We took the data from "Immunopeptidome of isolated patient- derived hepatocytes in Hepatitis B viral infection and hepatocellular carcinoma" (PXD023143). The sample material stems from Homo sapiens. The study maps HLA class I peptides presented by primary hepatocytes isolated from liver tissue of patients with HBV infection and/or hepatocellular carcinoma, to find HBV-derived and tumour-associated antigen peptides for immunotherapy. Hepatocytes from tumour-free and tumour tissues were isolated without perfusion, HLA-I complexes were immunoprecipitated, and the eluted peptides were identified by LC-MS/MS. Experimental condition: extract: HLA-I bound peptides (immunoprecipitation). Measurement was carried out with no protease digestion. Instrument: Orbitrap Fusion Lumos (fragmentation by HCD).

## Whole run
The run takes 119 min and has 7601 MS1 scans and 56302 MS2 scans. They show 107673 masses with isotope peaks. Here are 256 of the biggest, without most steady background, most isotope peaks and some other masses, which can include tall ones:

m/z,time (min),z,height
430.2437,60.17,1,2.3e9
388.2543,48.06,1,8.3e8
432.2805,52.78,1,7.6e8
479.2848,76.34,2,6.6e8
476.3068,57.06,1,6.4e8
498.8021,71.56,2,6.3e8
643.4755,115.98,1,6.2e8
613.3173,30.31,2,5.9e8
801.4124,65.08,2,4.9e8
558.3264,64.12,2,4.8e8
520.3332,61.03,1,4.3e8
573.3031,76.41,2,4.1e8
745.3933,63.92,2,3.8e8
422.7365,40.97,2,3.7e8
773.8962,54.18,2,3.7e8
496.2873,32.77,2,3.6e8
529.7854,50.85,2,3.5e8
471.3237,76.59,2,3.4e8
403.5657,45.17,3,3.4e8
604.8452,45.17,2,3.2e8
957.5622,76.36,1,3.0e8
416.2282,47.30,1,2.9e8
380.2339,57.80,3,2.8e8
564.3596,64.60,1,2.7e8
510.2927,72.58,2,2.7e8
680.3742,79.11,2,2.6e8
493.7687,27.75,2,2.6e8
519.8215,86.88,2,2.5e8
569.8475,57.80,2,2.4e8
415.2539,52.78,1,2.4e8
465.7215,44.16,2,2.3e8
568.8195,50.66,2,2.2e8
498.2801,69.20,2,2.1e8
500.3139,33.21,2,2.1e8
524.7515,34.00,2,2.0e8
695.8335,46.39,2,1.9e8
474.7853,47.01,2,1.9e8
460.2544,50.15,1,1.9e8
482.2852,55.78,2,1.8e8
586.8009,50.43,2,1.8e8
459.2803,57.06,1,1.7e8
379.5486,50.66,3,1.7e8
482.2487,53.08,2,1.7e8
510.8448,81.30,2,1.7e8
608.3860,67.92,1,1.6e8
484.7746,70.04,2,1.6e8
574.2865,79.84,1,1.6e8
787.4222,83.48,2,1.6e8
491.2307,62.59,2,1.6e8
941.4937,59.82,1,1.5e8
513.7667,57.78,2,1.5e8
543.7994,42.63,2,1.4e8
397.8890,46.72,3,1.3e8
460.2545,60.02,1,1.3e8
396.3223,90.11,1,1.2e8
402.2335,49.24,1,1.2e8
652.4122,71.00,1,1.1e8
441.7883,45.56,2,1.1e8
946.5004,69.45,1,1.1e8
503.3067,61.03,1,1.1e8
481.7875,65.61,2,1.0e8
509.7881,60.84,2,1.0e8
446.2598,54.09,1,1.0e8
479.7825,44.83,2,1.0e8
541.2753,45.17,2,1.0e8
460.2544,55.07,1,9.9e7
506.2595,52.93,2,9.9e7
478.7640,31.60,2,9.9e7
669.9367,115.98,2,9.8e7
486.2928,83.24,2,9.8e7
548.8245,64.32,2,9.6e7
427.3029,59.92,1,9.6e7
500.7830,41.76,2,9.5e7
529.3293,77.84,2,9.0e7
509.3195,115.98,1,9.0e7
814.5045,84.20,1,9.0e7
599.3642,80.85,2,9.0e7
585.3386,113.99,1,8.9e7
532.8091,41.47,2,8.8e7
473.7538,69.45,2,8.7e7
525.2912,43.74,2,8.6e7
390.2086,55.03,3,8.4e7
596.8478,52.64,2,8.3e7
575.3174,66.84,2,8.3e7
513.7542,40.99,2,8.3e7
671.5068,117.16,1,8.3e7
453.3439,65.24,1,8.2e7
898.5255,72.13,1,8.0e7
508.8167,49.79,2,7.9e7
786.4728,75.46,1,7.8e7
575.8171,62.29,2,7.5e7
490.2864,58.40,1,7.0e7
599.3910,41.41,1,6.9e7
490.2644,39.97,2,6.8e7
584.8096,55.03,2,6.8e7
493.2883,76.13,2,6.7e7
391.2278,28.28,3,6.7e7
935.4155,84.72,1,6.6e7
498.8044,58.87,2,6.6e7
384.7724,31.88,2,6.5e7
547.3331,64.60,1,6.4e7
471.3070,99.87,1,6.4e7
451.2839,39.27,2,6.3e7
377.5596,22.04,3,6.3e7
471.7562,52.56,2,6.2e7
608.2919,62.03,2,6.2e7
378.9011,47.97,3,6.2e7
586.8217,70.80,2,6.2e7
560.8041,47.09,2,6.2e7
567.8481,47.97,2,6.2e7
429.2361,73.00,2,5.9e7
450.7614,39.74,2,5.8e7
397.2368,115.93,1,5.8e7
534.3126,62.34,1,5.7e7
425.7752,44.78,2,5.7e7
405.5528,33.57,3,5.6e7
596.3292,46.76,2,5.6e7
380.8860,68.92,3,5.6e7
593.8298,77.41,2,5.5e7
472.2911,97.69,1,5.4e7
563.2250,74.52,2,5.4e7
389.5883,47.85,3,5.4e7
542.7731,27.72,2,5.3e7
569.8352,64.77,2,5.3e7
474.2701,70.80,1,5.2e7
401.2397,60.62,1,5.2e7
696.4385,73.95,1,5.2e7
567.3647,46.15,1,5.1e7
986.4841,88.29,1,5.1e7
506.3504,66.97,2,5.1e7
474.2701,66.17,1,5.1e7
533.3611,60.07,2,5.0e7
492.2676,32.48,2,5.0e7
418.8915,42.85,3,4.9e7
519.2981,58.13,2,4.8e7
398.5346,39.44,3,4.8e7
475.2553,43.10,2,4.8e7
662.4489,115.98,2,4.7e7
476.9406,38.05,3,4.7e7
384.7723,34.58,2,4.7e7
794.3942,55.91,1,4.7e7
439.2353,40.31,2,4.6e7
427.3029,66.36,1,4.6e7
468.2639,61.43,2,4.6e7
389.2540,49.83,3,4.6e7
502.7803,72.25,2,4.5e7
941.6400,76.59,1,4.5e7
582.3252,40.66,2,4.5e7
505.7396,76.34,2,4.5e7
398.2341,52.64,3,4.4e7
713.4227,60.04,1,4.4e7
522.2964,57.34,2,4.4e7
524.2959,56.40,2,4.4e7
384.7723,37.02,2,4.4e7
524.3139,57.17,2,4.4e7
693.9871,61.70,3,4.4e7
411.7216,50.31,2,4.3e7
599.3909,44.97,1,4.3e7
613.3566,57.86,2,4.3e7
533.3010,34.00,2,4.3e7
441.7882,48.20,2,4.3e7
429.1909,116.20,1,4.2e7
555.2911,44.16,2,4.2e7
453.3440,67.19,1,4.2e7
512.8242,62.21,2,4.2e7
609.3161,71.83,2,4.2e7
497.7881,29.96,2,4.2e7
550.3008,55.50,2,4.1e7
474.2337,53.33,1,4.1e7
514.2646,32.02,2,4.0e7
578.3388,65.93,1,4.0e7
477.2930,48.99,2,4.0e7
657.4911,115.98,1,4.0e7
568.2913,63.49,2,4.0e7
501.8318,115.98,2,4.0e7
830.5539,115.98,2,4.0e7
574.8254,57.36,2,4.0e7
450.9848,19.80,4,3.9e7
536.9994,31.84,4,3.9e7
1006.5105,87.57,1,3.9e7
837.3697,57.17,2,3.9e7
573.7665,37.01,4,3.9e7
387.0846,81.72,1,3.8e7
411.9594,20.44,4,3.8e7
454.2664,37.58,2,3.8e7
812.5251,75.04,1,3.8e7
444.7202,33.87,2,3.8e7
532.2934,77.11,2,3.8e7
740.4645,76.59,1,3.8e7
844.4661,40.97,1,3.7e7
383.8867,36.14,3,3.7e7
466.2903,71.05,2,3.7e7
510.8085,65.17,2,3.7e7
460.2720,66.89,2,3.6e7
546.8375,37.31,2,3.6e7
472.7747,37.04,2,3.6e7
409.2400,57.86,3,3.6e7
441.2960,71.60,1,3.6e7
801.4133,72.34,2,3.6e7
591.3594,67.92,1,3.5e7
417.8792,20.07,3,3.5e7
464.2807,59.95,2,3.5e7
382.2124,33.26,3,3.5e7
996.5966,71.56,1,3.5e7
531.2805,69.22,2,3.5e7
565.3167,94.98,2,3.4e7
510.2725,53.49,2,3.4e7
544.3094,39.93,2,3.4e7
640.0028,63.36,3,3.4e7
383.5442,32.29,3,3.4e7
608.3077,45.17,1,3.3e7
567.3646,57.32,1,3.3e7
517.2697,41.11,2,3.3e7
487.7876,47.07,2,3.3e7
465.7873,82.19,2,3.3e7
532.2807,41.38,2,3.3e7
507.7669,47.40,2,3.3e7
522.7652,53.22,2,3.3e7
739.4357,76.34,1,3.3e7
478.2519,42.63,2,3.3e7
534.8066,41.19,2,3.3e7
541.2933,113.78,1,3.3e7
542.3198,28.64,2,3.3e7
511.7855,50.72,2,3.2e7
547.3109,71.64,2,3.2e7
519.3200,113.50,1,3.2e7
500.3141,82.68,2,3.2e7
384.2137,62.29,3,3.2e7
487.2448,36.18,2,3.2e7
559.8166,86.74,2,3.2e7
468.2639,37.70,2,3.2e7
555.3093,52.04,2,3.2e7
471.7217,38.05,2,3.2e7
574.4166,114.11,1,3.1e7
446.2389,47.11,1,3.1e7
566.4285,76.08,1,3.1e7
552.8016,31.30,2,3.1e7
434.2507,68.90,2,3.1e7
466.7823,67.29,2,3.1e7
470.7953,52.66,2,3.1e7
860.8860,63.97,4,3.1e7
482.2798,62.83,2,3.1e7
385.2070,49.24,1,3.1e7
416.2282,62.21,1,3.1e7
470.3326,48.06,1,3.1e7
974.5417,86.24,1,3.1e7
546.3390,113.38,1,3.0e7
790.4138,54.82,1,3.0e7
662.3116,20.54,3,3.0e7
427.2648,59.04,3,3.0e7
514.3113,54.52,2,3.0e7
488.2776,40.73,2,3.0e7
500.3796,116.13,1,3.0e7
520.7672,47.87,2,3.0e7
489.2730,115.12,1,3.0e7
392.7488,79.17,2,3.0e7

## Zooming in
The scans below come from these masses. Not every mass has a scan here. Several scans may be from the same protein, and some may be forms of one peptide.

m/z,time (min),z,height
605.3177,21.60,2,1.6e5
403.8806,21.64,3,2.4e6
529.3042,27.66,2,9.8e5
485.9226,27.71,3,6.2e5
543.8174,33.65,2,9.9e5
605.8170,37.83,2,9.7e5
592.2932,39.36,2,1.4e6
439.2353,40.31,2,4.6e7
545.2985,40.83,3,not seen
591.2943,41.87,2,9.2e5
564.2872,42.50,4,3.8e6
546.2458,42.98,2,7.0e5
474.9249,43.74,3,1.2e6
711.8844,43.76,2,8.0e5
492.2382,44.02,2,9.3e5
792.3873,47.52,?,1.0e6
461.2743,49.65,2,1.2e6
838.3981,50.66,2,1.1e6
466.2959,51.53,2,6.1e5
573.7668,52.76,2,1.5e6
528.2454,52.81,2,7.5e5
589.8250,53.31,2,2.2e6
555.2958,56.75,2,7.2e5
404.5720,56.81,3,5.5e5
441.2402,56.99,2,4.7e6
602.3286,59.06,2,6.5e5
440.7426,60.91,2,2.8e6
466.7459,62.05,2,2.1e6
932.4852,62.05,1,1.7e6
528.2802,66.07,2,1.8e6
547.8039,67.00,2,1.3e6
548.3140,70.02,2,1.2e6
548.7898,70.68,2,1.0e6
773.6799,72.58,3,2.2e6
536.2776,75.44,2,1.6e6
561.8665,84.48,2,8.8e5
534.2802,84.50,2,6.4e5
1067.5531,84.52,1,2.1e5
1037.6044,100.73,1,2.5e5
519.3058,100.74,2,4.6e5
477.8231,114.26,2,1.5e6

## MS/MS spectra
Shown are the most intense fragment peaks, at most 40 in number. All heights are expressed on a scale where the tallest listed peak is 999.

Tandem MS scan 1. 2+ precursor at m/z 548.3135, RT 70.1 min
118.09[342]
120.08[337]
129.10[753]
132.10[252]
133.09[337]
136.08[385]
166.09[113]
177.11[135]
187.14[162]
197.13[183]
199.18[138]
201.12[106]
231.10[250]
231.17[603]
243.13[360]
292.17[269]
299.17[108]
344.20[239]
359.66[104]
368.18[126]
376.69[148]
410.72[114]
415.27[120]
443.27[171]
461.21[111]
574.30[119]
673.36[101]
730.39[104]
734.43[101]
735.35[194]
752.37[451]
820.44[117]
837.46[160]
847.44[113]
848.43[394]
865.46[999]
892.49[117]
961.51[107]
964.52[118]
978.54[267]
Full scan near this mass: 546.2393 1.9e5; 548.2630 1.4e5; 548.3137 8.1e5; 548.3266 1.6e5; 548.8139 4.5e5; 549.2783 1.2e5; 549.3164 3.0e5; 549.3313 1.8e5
Call: YKFQNALLV (confident, 98%)
Protein: Albumin (ALB, P02768)
Fragment matches:
118.09: y1+
120.08: imm(F)
136.08: imm(Y)
231.17: y2+
292.17: b2+
299.17: int(NAL)
368.18: b6-NH3++
376.69: b6++
461.21: int(FQNA)
735.35: b6-NH3+
752.37: b6+
837.46: a7+
847.44: b7-H2O+
848.43: b7-NH3+
865.46: b7+
961.51: b8-NH3+
978.54: b8+

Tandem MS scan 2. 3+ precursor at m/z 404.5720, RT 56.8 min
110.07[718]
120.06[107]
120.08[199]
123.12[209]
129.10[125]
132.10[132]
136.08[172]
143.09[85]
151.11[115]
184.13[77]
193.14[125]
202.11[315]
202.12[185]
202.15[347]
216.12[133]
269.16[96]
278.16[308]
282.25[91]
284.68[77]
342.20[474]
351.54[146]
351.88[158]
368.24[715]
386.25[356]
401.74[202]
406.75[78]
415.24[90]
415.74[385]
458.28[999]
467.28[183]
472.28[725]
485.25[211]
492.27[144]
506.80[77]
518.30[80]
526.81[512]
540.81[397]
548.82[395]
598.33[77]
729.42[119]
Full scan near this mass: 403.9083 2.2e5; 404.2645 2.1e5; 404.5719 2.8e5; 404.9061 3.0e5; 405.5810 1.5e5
Call: RAREVAFIHI (likely, 65%); or REQLRFLHL (unlikely, 25%)
Fragment matches, assuming the first:
110.07: imm(H)
120.08: imm(F)
132.10: y1+
269.16: y2+
342.20: b6++
415.74: b7++
472.28: b8++
540.81: b9++

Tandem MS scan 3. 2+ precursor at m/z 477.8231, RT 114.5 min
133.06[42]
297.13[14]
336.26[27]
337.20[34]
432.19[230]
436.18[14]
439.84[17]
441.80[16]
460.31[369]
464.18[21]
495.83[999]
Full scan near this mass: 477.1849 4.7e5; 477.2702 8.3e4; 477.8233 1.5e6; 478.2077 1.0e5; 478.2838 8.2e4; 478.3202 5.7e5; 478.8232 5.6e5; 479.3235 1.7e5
Call: no peptide assigned

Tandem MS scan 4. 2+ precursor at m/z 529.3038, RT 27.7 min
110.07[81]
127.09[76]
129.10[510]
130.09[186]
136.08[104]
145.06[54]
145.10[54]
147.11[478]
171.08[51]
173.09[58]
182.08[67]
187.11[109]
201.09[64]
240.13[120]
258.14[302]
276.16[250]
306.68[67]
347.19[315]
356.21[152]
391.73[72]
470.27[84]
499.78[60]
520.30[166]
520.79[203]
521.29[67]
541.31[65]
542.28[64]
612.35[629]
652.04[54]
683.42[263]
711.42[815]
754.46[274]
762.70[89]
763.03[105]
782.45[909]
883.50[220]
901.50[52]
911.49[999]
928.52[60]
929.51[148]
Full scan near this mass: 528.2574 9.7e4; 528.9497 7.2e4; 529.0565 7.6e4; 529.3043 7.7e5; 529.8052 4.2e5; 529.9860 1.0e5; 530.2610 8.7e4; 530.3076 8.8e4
Call: RLAEAAVAEK (confident, 99%)
Protein: Integrator complex subunit 1 (INTS1, Q8N201)
Fragment matches:
129.10: y1-H2O+
130.09: y1-NH3+
147.11: y1+
173.09: int(AE-CO)
201.09: int(AE)
258.14: y2-H2O+
276.16: y2+
306.68: b6++
347.19: y3+
356.21: b7++
391.73: b8++
470.27: b4+
520.30: precursor-H2O++
520.79: precursor-NH3++
541.31: b5+
612.35: b6+
683.42: a7+
711.42: b7+
754.46: a8+
782.45: b8+
883.50: a9+
901.50: y9+
911.49: b9+

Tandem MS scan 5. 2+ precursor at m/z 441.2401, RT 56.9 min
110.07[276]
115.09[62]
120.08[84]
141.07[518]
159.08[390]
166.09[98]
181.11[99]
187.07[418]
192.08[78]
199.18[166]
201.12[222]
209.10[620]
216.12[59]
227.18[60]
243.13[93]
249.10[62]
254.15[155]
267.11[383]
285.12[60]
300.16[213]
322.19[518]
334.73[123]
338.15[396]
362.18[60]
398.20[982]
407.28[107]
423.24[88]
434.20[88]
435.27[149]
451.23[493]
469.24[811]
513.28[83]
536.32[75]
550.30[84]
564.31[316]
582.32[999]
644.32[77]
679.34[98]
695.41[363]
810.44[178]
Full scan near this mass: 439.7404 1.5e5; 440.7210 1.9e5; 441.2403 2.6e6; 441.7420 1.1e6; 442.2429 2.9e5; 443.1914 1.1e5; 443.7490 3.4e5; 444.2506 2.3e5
Call: ADILAHEI (confident, 98%)
Protein: Serum paraoxonase/arylesterase 2 (PON2, Q15165)
Fragment matches:
110.07: imm(H)
159.08: a2+
181.11: int(AH-CO)
187.07: b2+
199.18: int(IL-CO)
209.10: int(AH)
227.18: int(IL)
243.13: y2-H2O+
249.10: int(HE-H2O)
267.11: int(HE)
300.16: b3+
322.19: int(LAH)
338.15: int(AHE)
398.20: y3+
435.27: int(ILAH)
451.23: y4-H2O+
469.24: y4+
564.31: y5-H2O+
582.32: y5+
695.41: y6+
810.44: y7+

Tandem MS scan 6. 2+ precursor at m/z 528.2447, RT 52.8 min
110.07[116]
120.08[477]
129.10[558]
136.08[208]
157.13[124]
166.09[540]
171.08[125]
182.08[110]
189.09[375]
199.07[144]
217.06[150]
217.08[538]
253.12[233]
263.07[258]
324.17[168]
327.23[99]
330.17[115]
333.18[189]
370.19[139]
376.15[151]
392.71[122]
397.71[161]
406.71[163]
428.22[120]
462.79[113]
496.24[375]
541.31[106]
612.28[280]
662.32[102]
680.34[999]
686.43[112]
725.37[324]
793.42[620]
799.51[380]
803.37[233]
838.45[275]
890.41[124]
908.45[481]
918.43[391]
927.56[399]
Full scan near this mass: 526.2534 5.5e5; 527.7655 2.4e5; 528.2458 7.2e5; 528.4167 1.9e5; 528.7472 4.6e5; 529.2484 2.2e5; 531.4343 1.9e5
Call: M(+15.99)DLGRVDSF (confident, 99%)
Protein: ATP-binding cassette sub-family A member 9 (ABCA9, Q8IUA7)
Fragment matches:
120.08: imm(F)
166.09: y1+
199.07: b2-CH4SO+
253.12: y2+
263.07: b2+
376.15: b3+
428.22: int(GRVD)
496.24: precursor-CH4SO++
662.32: y6-H2O+
680.34: y6+
793.42: y7+
803.37: b7+
890.41: b8+
908.45: y8+
Likely also present: SELLKNM(+15.99)GF (2+, m/z 527.77): b2+ 217.08, b3+ 330.17, y5+ 612.28, y6+ 725.37, y7+ 838.45

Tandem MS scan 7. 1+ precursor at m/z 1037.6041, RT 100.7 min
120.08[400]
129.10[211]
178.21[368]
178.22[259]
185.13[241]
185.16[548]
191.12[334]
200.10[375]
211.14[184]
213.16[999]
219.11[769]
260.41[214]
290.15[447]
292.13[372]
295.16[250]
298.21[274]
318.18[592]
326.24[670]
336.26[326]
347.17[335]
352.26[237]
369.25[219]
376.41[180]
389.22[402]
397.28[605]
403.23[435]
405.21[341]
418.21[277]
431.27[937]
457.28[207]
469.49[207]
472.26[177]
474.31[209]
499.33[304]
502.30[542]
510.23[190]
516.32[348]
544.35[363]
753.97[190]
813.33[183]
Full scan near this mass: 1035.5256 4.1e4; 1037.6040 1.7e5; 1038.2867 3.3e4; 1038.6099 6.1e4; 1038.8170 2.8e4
Call: VLIAFAQYL (probable, 90%)
Protein: Albumin (ALB, P02768)
Fragment matches:
120.08: imm(F)
185.16: a2+
213.16: b2+
290.15: int(AFA)
295.16: y2+
298.21: int(LIA)
326.24: b3+
347.17: int(FAQ)
397.28: b4+
403.23: int(IAFA)
405.21: y3-H2O+
418.21: int(AFAQ)
544.35: b5+

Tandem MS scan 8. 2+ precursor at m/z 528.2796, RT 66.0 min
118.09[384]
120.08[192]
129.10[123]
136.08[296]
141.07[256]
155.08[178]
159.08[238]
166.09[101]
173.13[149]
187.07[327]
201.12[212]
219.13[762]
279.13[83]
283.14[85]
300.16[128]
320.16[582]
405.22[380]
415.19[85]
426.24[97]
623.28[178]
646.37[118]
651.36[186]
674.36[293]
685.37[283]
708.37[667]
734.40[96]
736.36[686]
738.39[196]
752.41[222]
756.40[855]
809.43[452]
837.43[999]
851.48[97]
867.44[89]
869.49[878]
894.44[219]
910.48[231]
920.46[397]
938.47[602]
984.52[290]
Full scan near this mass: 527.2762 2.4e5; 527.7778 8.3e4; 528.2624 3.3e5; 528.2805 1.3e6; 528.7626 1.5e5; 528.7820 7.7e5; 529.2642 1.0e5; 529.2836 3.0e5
Call: ADLARFYTV (confident, 99%)
Protein: Ribosomal protein S6 kinase delta-1 (RPS6KC1, Q96S38)
Fragment matches:
118.09: y1+
120.08: imm(F)
136.08: imm(Y)
159.08: a2+
187.07: b2+
201.12: y2-H2O+
219.13: y2+
300.16: b3+
426.24: y7-H2O++
646.37: a6+
674.36: b6+
685.37: y5+
738.39: y6-H2O+
756.40: y6+
809.43: a7+
837.43: b7+
851.48: y7-H2O+
869.49: y7+
910.48: a8+
920.46: b8-H2O+
938.47: b8+
984.52: y8+

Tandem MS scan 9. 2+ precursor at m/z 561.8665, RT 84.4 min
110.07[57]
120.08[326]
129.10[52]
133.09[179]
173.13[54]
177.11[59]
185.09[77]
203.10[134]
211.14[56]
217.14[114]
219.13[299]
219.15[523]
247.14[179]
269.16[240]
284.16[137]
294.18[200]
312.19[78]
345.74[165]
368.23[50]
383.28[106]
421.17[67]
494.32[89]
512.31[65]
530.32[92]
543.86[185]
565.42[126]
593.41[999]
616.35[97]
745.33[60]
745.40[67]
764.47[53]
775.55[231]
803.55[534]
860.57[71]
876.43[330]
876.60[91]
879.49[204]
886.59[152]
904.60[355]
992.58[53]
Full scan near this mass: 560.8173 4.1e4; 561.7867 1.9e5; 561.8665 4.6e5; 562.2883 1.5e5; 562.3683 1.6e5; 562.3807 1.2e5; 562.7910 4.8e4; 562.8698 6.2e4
Call: RLLPLPLTTV (confident, 99%)
Protein: Syndecan-3 (SDC3, O75056)
Fragment matches:
185.09: int(TT-H2O)
203.10: int(TT)
211.14: int(LP)
219.13: y2+
294.18: int(PLT-H2O)
312.19: int(PLT)
345.74: b6++
383.28: b3+
494.32: b9-H2O++
512.31: y5-H2O+
530.32: y5+
565.42: a5+
593.41: b5+
775.55: a7+
803.55: b7+
876.60: a8+
886.59: b8-H2O+
904.60: b8+

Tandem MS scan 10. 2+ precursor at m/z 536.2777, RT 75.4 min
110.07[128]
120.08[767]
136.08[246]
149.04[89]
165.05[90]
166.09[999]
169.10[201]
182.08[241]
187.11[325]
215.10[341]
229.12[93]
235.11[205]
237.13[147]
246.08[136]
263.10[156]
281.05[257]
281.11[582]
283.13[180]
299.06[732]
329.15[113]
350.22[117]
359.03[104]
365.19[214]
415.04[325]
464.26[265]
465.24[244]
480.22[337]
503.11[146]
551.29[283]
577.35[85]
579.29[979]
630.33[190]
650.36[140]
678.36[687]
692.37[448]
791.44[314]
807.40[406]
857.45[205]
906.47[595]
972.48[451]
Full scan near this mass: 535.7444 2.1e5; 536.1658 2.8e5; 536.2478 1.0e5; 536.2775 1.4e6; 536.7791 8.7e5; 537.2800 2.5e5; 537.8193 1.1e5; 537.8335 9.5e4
Call: VDNLHVLDF (confident, 99%)
Protein: Gamma-adducin (ADD3, Q9UEY8)
Fragment matches:
110.07: imm(H)
120.08: imm(F)
166.09: y1+
187.11: a2+
215.10: b2+
229.12: int(LD)
237.13: int(HV)
263.10: y2-H2O+
281.11: y2+
329.15: b3+
350.22: int(LHV)
365.19: int(NLH)
464.26: int(NLHV)
465.24: int(HVLD)
480.22: int(DNLH)
551.29: a5+
579.29: b5+
630.33: y5+
650.36: a6+
678.36: b6+
791.44: b7+
857.45: y7+
906.47: b8+
972.48: y8+

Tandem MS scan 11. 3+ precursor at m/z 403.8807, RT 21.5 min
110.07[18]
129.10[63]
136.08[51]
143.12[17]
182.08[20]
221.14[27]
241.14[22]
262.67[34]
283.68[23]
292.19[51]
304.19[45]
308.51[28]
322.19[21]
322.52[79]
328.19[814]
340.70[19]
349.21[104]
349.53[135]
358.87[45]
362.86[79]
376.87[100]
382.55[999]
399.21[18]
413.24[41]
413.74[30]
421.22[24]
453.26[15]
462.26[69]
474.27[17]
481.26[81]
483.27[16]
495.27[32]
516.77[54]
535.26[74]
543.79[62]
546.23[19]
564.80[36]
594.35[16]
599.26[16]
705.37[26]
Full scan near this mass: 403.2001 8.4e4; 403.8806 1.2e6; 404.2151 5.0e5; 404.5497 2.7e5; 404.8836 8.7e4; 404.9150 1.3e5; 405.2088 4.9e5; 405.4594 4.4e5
Call: RQRGINM(+15.99)RY (probable, 90%)
Protein: Clustered mitochondria protein homolog (CLUH, O75153)
Fragment matches:
136.08: imm(Y)
182.08: y1+
221.14: b3++
241.14: b4-NH3++
382.55: precursor-CH4SO+++
421.22: y3-CH4SO+
481.26: b4-NH3+
535.26: y4-CH4SO+
594.35: b5-NH3+
599.26: y4+
705.37: y6-CH4SO+

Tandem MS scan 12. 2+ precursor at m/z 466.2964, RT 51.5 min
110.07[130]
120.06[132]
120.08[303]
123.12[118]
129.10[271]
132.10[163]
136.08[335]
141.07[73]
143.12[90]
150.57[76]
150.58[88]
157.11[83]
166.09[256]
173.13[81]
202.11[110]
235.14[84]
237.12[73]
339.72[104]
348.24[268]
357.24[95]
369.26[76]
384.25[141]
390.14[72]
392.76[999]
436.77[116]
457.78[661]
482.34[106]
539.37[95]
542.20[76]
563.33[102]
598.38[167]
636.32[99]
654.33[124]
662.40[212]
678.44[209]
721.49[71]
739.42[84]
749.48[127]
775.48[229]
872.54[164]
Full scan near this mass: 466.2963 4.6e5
Call: RLVIGRAF (confident, 99%)
Protein: Isovaleryl-CoA dehydrogenase, mitochondrial (IVD, P26440)
Fragment matches:
120.08: imm(F)
166.09: y1+
237.12: y2+
339.72: b6-NH3++
348.24: b6++
369.26: b3+
457.78: precursor-NH3++
482.34: b4+
539.37: b5+
563.33: y5+
662.40: y6+
678.44: b6-NH3+
749.48: b7-NH3+
775.48: y7+

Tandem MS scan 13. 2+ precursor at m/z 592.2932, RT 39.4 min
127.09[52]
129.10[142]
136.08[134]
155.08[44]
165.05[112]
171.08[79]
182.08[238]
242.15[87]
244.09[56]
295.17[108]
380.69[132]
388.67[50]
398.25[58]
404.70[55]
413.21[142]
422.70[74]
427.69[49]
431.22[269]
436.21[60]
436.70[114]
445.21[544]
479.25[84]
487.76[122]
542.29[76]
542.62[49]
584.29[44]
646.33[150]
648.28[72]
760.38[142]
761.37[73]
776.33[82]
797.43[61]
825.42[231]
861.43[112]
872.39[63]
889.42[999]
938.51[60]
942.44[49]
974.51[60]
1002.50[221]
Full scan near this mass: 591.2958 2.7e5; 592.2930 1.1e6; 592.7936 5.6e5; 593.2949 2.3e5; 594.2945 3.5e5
Call: LQRTM(+15.99)NEIY (confident, 99%)
Protein: Clustered mitochondria protein homolog (CLUH, O75153)
Fragment matches:
136.08: imm(Y)
182.08: y1+
242.15: b2+
244.09: int(NE)
295.17: y2+
380.69: b6++
398.25: b3+
436.21: b7-H2O++
436.70: b7-NH3++
445.21: b7++
646.33: b5+
760.38: b6+
825.42: b7-CH4SO+
861.43: a7+
872.39: b7-NH3+
889.42: b7+
938.51: b8-CH4SO+
942.44: y7+
974.51: a8+
1002.50: b8+

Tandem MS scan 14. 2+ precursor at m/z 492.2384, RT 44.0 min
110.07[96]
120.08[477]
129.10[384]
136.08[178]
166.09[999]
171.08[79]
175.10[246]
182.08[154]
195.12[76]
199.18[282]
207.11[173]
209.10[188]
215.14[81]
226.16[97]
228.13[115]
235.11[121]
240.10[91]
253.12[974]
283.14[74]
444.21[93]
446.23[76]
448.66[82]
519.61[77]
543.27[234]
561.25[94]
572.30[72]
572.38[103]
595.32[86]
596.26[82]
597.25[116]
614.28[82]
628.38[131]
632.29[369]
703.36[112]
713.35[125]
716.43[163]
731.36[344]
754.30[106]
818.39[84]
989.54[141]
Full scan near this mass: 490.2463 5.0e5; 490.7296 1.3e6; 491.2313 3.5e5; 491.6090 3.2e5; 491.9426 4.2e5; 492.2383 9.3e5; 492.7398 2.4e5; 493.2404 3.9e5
Call: STKEDAVSF (confident, 99%)
Protein: NADH dehydrogenase [ubiquinone] iron-sulfur protein 4, mitochondrial (NDUFS4, O43181)
Fragment matches:
120.08: imm(F)
166.09: y1+
171.08: b2-H2O+
235.11: y2-H2O+
253.12: y2+
444.21: int(KEDA)
446.23: b4+
561.25: b5+
614.28: b6-H2O+
632.29: b6+
703.36: a7+
713.35: b7-H2O+
731.36: b7+
818.39: b8+

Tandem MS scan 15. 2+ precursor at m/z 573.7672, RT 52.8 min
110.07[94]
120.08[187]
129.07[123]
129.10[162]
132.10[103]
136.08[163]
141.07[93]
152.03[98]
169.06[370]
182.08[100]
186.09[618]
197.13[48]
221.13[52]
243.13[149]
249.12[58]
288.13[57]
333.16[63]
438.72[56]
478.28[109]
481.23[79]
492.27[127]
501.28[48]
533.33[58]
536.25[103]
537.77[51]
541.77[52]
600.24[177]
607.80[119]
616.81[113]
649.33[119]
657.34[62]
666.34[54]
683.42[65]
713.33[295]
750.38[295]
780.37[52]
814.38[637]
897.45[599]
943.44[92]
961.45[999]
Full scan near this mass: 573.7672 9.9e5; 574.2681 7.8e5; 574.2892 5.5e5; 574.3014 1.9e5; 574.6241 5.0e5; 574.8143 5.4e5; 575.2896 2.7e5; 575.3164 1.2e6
Call: GQFTLRDM(+15.99)Y (confident, 99%)
Protein: Signal recognition particle subunit SRP54 (SRP54, P61011)
Fragment matches:
120.08: imm(F)
136.08: imm(Y)
169.06: b2-NH3+
182.08: y1+
186.09: b2+
221.13: int(FT-CO)
249.12: int(FT)
333.16: b3+
481.23: y7++
536.25: y8-H2O++
541.77: precursor-CH4SO++
600.24: y4+
649.33: y5-CH4SO+
713.33: y5+
750.38: y6-CH4SO+
814.38: y6+
897.45: y7-CH4SO+
943.44: y7-H2O+
961.45: y7+

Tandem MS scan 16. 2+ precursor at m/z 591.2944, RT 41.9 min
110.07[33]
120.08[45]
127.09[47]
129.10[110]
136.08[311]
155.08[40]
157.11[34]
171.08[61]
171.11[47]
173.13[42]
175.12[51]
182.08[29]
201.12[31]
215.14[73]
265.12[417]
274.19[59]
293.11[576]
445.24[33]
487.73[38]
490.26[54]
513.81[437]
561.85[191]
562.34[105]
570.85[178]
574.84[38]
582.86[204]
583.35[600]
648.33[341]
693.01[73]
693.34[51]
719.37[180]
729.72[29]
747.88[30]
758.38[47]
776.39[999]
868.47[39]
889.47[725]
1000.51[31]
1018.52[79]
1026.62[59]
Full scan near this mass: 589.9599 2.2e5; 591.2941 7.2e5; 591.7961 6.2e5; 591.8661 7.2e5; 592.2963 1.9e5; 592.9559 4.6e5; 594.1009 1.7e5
Call: YEIGAGTSEVR (confident, 99%)
Protein: Isovaleryl-CoA dehydrogenase, mitochondrial (IVD, P26440)
Fragment matches:
136.08: imm(Y)
157.11: y1-H2O+
171.11: int(IG)
175.12: y1+
265.12: a2+
274.19: y2+
293.11: b2+
445.24: y9++
490.26: y4+
648.33: y6+
719.37: y7+
758.38: y8-H2O+
776.39: y8+
889.47: y9+
1000.51: y10-H2O+
1018.52: y10+

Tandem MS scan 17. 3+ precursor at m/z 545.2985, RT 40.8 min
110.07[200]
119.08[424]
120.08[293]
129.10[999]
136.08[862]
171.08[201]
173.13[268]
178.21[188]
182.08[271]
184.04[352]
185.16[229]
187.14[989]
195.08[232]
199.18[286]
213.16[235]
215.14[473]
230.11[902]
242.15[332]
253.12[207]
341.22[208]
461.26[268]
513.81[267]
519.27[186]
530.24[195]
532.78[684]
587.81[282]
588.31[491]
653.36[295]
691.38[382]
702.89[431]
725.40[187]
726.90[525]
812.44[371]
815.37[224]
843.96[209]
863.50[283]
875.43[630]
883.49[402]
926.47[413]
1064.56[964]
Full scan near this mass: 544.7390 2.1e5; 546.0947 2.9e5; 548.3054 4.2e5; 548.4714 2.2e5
Call: TQVLQPEEKKTVAY (probable, 90%)
Protein: Mitochondrial inner membrane m-AAA protease component AFG3L2 (AFG3L2, Q9Y4W6)
Fragment matches:
136.08: imm(Y)
182.08: y1+
230.11: b2+
253.12: y2+
341.22: int(QVL)
532.78: y9++
587.81: y10-H2O++
588.31: y10-NH3++
653.36: y11++
691.38: b12++
702.89: y12++
726.90: b13++
1064.56: y9+

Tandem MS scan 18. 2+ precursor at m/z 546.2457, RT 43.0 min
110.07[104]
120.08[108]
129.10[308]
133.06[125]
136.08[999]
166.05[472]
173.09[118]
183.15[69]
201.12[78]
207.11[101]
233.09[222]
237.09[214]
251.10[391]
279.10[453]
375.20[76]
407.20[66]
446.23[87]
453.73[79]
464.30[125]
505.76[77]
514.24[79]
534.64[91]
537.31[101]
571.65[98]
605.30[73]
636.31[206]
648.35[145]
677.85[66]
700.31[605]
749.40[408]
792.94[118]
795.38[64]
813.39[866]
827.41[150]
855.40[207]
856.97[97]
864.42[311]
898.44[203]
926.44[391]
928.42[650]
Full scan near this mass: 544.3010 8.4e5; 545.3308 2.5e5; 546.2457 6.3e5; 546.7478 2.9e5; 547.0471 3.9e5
Call: YDLGRSYAM(+15.99) (confident, 99%)
Protein: E3 ubiquitin-protein ligase UHRF1 (UHRF1, Q96T88)
Fragment matches:
136.08: imm(Y)
166.05: y1+
173.09: y2-CH4SO+
237.09: y2+
251.10: a2+
279.10: b2+
375.20: y7-CH4SO++
407.20: y7++
514.24: precursor-CH4SO++
605.30: b5+
636.31: y6-CH4SO+
700.31: y6+
749.40: y7-CH4SO+
795.38: y7-H2O+
813.39: y7+
827.41: a7+
855.40: b7+
864.42: y8-CH4SO+
898.44: a8+
926.44: b8+
928.42: y8+

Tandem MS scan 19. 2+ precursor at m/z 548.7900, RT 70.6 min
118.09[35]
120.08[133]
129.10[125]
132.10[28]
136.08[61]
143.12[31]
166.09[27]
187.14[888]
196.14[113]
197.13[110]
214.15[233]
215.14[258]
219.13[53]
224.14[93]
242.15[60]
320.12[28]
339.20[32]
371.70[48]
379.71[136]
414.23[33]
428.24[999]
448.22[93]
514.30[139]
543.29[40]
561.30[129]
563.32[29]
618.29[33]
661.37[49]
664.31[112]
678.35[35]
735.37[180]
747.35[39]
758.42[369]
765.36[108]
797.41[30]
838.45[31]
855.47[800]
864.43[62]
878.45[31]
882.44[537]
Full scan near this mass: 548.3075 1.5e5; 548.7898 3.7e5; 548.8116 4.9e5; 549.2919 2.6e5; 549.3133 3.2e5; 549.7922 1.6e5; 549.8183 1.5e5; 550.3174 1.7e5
Call: TLFGDKLCTV (probable, 95%)
Protein: Albumin (ALB, P02768)
Fragment matches:
118.09: y1+
120.08: imm(F)
187.14: a2+
197.13: b2-H2O+
215.14: b2+
219.13: y2+
320.12: int(FGD)
414.23: int(GDKL)
448.22: int(FGDK)
563.32: y5+
678.35: y6+
735.37: y7+
864.43: y8-H2O+
878.45: b8+
882.44: y8+
Likely also present: QLPPFPREL (2+, m/z 548.81): y1+ 132.10, b2+ 242.15, b3+ 339.20, y4+ 514.30, y5+ 661.37, y6+ 758.42, y7+ 855.47

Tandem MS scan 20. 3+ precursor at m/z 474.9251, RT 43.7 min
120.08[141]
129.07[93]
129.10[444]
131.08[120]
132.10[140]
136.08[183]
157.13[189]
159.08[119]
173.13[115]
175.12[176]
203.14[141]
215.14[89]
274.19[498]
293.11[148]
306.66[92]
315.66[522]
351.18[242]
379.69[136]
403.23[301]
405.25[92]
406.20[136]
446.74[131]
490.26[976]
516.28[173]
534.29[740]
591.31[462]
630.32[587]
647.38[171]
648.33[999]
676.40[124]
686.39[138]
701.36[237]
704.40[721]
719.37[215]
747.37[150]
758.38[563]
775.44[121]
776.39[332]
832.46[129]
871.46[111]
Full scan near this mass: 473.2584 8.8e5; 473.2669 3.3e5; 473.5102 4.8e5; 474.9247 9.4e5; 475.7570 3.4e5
Compared with scan 16, this peptide measures about 241.18 Da heavier. Recurring here: scan 16's y1+, y2+, y4+, y6+, y7+ and y8+. Moved by the same mass: scan 16's b2+ to 534.29 (b4+ here).
Call: KLYEIGAGTSEVR (confident, 99%)
Protein: Isovaleryl-CoA dehydrogenase, mitochondrial (IVD, P26440)
Fragment matches:
129.07: int(GA)
131.08: int(GT-CO)
136.08: imm(Y)
159.08: int(GT)
175.12: y1+
274.19: y2+
293.11: int(YE)
315.66: y6-H2O++
351.18: y7-H2O++
379.69: y8-H2O++
403.23: y3+
405.25: b3+
406.20: int(LYE)
490.26: y4+
516.28: b4-H2O+
534.29: b4+
591.31: y5+
630.32: y6-H2O+
647.38: b5+
648.33: y6+
676.40: a6+
686.39: b6-H2O+
701.36: y7-H2O+
704.40: b6+
719.37: y7+
758.38: y8-H2O+
775.44: b7+
776.39: y8+
832.46: b8+
871.46: y9-H2O+

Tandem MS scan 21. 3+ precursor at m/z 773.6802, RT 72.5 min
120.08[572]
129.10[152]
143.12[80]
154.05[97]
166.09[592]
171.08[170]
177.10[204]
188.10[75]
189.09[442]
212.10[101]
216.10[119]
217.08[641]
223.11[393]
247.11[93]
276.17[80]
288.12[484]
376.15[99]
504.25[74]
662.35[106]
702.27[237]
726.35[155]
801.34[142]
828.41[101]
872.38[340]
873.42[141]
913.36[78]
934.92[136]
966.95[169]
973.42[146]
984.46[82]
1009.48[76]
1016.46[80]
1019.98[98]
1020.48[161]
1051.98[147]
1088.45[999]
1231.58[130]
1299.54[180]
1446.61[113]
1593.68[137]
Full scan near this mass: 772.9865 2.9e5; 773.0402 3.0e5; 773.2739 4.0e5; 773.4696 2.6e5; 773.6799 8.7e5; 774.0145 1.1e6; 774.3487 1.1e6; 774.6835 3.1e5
Call: SEAVADREDDPNFFKM(+15.99)VEGF (confident, 99%)
Protein: Glutamate dehydrogenase 1, mitochondrial (GLUD1, P00367)
Fragment matches:
120.08: imm(F)
166.09: y1+
189.09: a2+
212.10: int(PN)
217.08: b2+
223.11: y2+
247.11: int(M(+15.99)V)
276.17: int(FK)
288.12: b3+
376.15: int(M(+15.99)VE)
504.25: int(KM(+15.99)VE)
662.35: y6-CH4SO+
726.35: y6+
873.42: y7+
934.92: b16++
973.42: b9+
984.46: y17-CH4SO++
1016.46: y17++
1019.98: y18-CH4SO++
1020.48: y8+
1051.98: y18++
1088.45: b10+
1231.58: y10+
1299.54: b12+
1446.61: b13+
1593.68: b14+

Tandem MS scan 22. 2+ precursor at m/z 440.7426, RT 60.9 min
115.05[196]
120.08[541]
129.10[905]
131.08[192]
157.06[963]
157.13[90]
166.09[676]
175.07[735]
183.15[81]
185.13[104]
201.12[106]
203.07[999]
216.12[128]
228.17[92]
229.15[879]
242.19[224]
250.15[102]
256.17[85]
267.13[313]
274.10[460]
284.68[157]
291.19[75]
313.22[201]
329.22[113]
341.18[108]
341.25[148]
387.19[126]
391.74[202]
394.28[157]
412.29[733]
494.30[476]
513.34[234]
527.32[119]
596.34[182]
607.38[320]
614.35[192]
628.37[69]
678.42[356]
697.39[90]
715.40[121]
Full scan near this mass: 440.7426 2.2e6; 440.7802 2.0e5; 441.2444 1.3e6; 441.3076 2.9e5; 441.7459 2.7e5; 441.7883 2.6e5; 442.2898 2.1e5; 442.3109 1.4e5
Call: SDALKVTF (confident, 99%)
Protein: Retrotransposon Gag-like protein 8C (RTL8C, A6ZKI3)
Fragment matches:
120.08: imm(F)
157.13: int(AL-CO)
166.09: y1+
175.07: a2+
185.13: int(AL)
201.12: int(VT)
203.07: b2+
228.17: int(KV)
242.19: int(LK)
267.13: y2+
274.10: b3+
313.22: int(ALK)
329.22: int(KVT)
341.25: int(LKV)
387.19: b4+
412.29: int(ALKV)
494.30: y4+
596.34: b6-H2O+
607.38: y5+
614.35: b6+
678.42: y6+
697.39: b7-H2O+
715.40: b7+

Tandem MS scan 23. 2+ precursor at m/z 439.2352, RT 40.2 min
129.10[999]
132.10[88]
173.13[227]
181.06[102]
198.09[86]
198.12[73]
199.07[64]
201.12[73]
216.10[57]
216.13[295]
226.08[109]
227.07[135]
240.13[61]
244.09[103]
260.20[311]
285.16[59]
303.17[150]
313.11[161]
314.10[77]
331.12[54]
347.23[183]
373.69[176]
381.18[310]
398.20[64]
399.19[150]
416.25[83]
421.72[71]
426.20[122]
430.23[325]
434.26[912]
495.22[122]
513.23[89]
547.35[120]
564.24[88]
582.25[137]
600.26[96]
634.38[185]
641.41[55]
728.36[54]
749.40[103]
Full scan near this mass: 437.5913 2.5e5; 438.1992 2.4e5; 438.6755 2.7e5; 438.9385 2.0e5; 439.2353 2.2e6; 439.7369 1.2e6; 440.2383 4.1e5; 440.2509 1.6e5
Call: QDSISSKL (likely, 80%); or QDSISSKI (unlikely, 20%)
Protein: Albumin (ALB, P02768) (or a close relative)
Fragment matches, assuming the first:
132.10: y1+
173.13: int(SI-CO)
198.12: int(SK-H2O)
201.12: int(SI)
216.10: a2+
216.13: int(SK)
226.08: b2-H2O+
227.07: b2-NH3+
244.09: b2+
260.20: y2+
285.16: int(SSK-H2O)
303.17: int(SSK)
313.11: b3-H2O+
314.10: b3-NH3+
331.12: b3+
347.23: y3+
373.69: b7++
416.25: y4-H2O+
426.20: b4-H2O+
430.23: precursor-H2O++
434.26: y4+
513.23: b5-H2O+
547.35: y5+
600.26: b6-H2O+
634.38: y6+
728.36: b7-H2O+
749.40: y7+

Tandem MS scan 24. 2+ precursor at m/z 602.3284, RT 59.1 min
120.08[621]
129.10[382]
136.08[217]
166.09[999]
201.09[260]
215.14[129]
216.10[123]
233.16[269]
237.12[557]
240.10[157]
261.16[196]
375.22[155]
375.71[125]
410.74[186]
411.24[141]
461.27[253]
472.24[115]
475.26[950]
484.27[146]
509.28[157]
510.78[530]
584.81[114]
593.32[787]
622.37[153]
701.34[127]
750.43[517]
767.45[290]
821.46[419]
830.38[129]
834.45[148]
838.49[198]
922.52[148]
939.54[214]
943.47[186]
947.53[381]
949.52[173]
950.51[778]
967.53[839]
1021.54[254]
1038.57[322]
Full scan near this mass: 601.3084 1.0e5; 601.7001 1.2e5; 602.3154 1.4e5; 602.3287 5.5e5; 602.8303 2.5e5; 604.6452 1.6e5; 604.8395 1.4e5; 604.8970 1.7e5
Call: QQIRLQAEAF (confident, 99%)
Protein: Apolipoprotein E (APOE, P02649)
Fragment matches:
120.08: imm(F)
166.09: y1+
201.09: int(AE)
237.12: y2+
240.10: b2-NH3+
375.22: b6-H2O++
375.71: b6-NH3++
410.74: b7-H2O++
411.24: b7-NH3++
475.26: b8-H2O++
484.27: b8++
509.28: b4-NH3+
510.78: b9-H2O++
593.32: precursor-H2O++
622.37: b5-NH3+
750.43: b6-NH3+
767.45: b6+
821.46: b7-NH3+
834.45: y7+
838.49: b7+
939.54: a8+
947.53: y8+
949.52: b8-H2O+
950.51: b8-NH3+
967.53: b8+
1021.54: b9-NH3+
1038.57: b9+

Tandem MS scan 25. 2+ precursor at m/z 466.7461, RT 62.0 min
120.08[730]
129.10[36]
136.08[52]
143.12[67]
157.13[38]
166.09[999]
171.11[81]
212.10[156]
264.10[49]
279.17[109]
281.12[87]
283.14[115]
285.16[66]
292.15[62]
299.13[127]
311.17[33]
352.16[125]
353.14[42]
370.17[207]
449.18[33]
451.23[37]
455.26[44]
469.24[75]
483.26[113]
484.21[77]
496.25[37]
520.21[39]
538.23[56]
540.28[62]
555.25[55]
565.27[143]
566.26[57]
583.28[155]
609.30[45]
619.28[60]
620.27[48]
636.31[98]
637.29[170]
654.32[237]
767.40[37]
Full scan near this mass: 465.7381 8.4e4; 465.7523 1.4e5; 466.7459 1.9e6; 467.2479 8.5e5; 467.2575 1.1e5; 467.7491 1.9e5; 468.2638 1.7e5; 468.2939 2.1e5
Call: VANPNSAIF (confident, 99%)
Protein: Eukaryotic translation initiation factor 4H (EIF4H, Q15056)
Fragment matches:
120.08: imm(F)
143.12: a2+
166.09: y1+
171.11: b2+
212.10: int(NP)
279.17: y2+
281.12: int(PNS-H2O)
283.14: int(ANP)
285.16: b3+
299.13: int(PNS)
370.17: int(PNSA)
483.26: int(PNSAI)
496.25: b5+
565.27: b6-H2O+
566.26: b6-NH3+
583.28: b6+
636.31: b7-H2O+
637.29: b7-NH3+
654.32: b7+
767.40: b8+

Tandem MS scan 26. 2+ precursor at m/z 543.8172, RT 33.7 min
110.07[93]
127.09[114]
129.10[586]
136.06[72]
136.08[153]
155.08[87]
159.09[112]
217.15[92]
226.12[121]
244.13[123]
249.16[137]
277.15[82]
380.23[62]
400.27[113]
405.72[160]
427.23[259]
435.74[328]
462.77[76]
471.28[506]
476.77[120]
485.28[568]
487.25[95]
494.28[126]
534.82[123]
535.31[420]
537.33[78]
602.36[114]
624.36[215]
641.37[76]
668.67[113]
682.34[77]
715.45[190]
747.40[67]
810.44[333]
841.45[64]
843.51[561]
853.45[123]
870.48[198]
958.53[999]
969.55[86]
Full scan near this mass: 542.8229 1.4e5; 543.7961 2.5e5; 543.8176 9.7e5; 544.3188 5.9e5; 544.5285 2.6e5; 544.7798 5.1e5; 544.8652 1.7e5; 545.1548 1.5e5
Call: KDQLRTQVV (confident, 99%)
Protein: Optineurin (OPTN, Q96CV9)
Fragment matches:
217.15: y2+
226.12: b2-H2O+
244.13: b2+
427.23: b7-NH3++
435.74: b7++
476.77: b8-NH3++
534.82: precursor-H2O++
535.31: precursor-NH3++
602.36: y5+
641.37: b5+
715.45: y6+
843.51: y7+
853.45: b7-NH3+
870.48: b7+
958.53: y8+
969.55: b8+

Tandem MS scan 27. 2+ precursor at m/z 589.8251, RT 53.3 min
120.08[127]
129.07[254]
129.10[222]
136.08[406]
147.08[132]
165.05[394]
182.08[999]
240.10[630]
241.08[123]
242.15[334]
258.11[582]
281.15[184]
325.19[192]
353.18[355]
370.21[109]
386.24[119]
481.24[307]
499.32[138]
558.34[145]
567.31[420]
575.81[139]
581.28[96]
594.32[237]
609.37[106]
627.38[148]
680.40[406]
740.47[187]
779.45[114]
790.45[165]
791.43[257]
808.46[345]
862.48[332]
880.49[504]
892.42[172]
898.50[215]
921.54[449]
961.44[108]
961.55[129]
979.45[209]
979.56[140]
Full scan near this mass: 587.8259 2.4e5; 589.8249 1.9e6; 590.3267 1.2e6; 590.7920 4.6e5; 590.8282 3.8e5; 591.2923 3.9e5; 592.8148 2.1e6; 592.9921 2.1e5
Call: EQIQLKGTVY (confident, 99%)
Protein: Complement C5 (C5, P01031)
Fragment matches:
136.08: imm(Y)
182.08: y1+
240.10: b2-H2O+
241.08: b2-NH3+
242.15: int(QI)
258.11: b2+
281.15: y2+
353.18: b3-H2O+
370.21: int(QIQ)
386.24: int(KGTV)
481.24: b4-H2O+
567.31: y5+
594.32: b5-H2O+
680.40: y6+
779.45: b7-H2O+
790.45: y7-H2O+
791.43: y7-NH3+
808.46: y7+
880.49: b8-H2O+
898.50: b8+
921.54: y8+
979.56: b9-H2O+

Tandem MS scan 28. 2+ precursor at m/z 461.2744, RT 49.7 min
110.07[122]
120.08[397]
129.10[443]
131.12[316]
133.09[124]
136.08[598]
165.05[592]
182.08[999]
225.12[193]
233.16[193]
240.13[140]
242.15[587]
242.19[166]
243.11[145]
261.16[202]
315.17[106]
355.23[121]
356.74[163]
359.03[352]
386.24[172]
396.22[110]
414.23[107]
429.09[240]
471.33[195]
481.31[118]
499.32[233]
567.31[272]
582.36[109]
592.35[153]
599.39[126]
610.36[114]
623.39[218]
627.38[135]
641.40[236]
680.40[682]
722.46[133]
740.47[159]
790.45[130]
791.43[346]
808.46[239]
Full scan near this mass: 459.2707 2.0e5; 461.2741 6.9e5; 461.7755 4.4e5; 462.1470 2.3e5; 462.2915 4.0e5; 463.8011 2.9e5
Compared with scan 27, this peptide measures about 257.10 Da lighter. The peaks in common include that scan's y1+, y5+, y6+ and y7+. Moved by the same mass: scan 27's b8+ to 641.40 (b6+ here).
Call: IQLKGTVY (confident, 99%)
Protein: Complement C5 (C5, P01031)
Fragment matches:
136.08: imm(Y)
182.08: y1+
225.12: b2-NH3+
233.16: b4-H2O++
242.15: b2+
242.19: int(LK)
355.23: b3+
386.24: int(KGTV)
567.31: y5+
623.39: b6-H2O+
641.40: b6+
680.40: y6+
722.46: b7-H2O+
740.47: b7+
790.45: y7-H2O+
791.43: y7-NH3+
808.46: y7+

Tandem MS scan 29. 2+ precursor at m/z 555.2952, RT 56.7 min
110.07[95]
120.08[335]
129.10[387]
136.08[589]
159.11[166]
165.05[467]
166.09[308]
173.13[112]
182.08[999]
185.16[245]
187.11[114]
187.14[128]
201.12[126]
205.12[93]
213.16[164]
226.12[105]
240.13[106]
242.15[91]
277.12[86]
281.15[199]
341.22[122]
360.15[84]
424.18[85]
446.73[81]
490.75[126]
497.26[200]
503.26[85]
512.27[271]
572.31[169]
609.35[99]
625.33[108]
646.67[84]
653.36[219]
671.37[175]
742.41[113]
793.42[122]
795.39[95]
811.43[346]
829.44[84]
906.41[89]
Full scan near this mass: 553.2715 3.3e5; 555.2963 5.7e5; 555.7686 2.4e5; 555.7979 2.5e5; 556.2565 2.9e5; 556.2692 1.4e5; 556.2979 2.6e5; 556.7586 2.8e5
Call: VLQGSSVASVY (confident, 99%)
Protein: Serum paraoxonase/arylesterase 2 (PON2, Q15165)
Fragment matches:
136.08: imm(Y)
159.11: int(SV-CO)
182.08: y1+
185.16: a2+
187.11: int(SV)
213.16: b2+
242.15: int(LQ)
281.15: y2+
341.22: b3+
360.15: int(QGSS)
572.31: b6+
625.33: y6+
653.36: b7-H2O+
671.37: b7+
742.41: b8+
811.43: b9-H2O+
829.44: b9+

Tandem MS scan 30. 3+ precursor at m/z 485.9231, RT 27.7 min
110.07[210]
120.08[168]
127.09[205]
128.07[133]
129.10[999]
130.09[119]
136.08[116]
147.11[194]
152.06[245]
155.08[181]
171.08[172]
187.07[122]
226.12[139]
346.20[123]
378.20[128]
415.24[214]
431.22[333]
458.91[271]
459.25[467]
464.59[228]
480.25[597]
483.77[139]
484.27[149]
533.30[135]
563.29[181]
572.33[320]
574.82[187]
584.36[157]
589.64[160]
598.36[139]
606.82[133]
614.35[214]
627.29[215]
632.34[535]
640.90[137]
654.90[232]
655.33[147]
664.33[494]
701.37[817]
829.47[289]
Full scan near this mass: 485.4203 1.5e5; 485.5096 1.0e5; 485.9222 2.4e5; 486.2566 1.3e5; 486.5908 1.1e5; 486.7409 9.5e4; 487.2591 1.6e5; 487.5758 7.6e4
Call: KDM(+15.99)VHKELHRF (confident, 99%)
Protein: Protein YIF1A (YIF1A, O95070)
Fragment matches:
110.07: imm(H)
120.08: imm(F)
226.12: b2-H2O+
378.20: b6++
415.24: y6++
459.25: y3+
464.59: precursor-CH4SO+++
480.25: precursor-NH3+++
483.77: y7++
484.27: y7++ iso1
533.30: y8++
563.29: b5-CH4SO+
572.33: y4+
574.82: y9-CH4SO++
606.82: y9++
627.29: b5+
632.34: y10-CH4SO++
655.33: y10-H2O++
664.33: y10++
701.37: y5+
829.47: y6+

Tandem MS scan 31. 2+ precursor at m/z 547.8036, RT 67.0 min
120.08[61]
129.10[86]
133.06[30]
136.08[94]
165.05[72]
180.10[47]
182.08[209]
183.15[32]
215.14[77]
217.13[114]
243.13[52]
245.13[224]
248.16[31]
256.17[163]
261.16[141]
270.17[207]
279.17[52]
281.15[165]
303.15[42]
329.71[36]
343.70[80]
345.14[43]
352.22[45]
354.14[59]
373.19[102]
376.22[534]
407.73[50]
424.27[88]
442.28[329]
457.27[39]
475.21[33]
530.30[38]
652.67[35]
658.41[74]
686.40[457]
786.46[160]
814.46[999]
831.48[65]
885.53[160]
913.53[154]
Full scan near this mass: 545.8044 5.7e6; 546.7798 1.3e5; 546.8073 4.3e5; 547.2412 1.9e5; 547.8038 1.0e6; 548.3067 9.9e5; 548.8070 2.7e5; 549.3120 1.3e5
Call: RIATPFQVY (confident, 99%)
Protein: Clustered mitochondria protein homolog (CLUH, O75153)
Fragment matches:
120.08: imm(F)
136.08: imm(Y)
182.08: y1+
217.13: int(PF-CO)
245.13: int(PF)
261.16: b5-H2O++
270.17: b5++
281.15: y2+
343.70: b6++
373.19: int(PFQ)
407.73: b7++
424.27: b4-H2O+
442.28: b4+
457.27: b8++
658.41: a6+
686.40: b6+
786.46: a7+
814.46: b7+
885.53: a8+
913.53: b8+

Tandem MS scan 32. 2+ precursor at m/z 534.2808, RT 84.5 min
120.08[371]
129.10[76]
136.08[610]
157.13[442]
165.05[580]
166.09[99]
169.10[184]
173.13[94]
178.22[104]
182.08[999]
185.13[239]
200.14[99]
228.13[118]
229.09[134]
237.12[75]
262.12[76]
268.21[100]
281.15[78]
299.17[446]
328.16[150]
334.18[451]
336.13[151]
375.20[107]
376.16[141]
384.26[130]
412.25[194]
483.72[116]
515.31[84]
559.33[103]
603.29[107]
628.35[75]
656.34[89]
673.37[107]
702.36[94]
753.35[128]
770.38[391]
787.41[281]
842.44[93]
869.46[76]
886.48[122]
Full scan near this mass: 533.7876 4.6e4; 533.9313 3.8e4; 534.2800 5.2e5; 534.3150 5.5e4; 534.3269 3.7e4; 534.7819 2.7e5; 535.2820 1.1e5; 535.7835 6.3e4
Call: ALNLFNNVY (confident, 99%)
Protein: Clustered mitochondria protein homolog (CLUH, O75153)
Fragment matches:
120.08: imm(F)
136.08: imm(Y)
157.13: a2+
182.08: y1+
185.13: b2+
200.14: int(LN-CO)
228.13: int(LN)
229.09: int(NN)
262.12: int(FN)
281.15: y2+
299.17: b3+
328.16: int(NNV)
375.20: int(NLF)
376.16: int(FNN)
384.26: a4+
412.25: b4+
559.33: b5+
656.34: b6-NH3+
673.37: b6+
770.38: b7-NH3+
787.41: b7+
869.46: b8-NH3+
886.48: b8+

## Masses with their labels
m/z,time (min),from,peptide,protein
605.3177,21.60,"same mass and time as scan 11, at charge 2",RQRGINM(+15.99)RY,CLUH
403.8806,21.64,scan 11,RQRGINM(+15.99)RY,CLUH
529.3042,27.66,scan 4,RLAEAAVAEK,INTS1
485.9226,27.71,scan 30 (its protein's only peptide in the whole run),KDM(+15.99)VHKELHRF,YIF1A (rests on one peptide)
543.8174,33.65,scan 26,KDQLRTQVV,OPTN
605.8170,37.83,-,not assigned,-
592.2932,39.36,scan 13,LQRTM(+15.99)NEIY,CLUH
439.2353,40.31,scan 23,QDSISSKL (I or L uncertain),ALB (or a close relative)
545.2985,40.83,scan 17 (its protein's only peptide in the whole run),TQVLQPEEKKTVAY,AFG3L2 (rests on one peptide)
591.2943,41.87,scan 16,YEIGAGTSEVR,IVD
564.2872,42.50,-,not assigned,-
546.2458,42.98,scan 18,YDLGRSYAM(+15.99),UHRF1
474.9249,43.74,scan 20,KLYEIGAGTSEVR,IVD
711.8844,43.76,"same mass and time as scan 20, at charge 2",KLYEIGAGTSEVR,IVD
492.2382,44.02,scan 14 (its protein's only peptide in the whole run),STKEDAVSF,NDUFS4 (rests on one peptide)
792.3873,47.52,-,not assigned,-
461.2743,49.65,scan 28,IQLKGTVY,C5
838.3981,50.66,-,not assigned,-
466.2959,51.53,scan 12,RLVIGRAF,IVD
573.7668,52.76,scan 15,GQFTLRDM(+15.99)Y,SRP54
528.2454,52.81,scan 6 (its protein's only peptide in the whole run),M(+15.99)DLGRVDSF,ABCA9 (rests on one peptide)
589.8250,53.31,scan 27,EQIQLKGTVY,C5
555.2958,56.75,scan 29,VLQGSSVASVY,PON2
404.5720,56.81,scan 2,RAREVAFIHI (uncertain),-
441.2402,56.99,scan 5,ADILAHEI,PON2
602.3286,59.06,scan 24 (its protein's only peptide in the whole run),QQIRLQAEAF,APOE (rests on one peptide)
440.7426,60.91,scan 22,SDALKVTF,RTL8C
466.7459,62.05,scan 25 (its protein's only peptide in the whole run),VANPNSAIF,EIF4H (rests on one peptide)
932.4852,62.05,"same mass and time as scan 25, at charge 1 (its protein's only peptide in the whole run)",VANPNSAIF,EIF4H (rests on one peptide)
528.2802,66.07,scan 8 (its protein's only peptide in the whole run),ADLARFYTV,RPS6KC1 (rests on one peptide)
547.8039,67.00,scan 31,RIATPFQVY,CLUH
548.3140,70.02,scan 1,YKFQNALLV,ALB
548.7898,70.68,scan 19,TLFGDKLCTV,ALB
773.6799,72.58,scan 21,SEAVADREDDPNFFKM(+15.99)VEGF,GLUD1
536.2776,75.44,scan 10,VDNLHVLDF,ADD3
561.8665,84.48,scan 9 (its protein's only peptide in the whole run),RLLPLPLTTV,SDC3 (rests on one peptide)
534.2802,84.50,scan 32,ALNLFNNVY,CLUH
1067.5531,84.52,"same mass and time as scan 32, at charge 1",ALNLFNNVY,CLUH
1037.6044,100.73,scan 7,VLIAFAQYL,ALB
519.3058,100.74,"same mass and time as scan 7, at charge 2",VLIAFAQYL,ALB
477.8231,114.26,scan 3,not assigned,-

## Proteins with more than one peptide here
- Scans 1, 7, 19 and 23: 4 peptides of Albumin (ALB, P02768). These scans cover residues 47-55, 92-101, 292-299 and 425-433 of its 609 residues. 1 of the peptides could also come from a close relative.
- Scans 5 and 29: 2 peptides of Serum paraoxonase/arylesterase 2 (PON2, Q15165). These scans cover residues 237-244 and 326-336 of its 354 residues.
- Scans 11, 13, 31 and 32: 4 peptides of Clustered mitochondria protein homolog (CLUH, O75153). These scans cover residues 312-320, 780-788, 1004-1012 and 1204-1212 of its 1309 residues.
- Scans 12, 16 and 20: 3 peptides of Isovaleryl-CoA dehydrogenase, mitochondrial (IVD, P26440). These scans cover residues 401-421 of its 426 residues.
- Scans 27 and 28: 2 peptides of Complement C5 (C5, P01031). These scans cover residues 837-846 of its 1676 residues.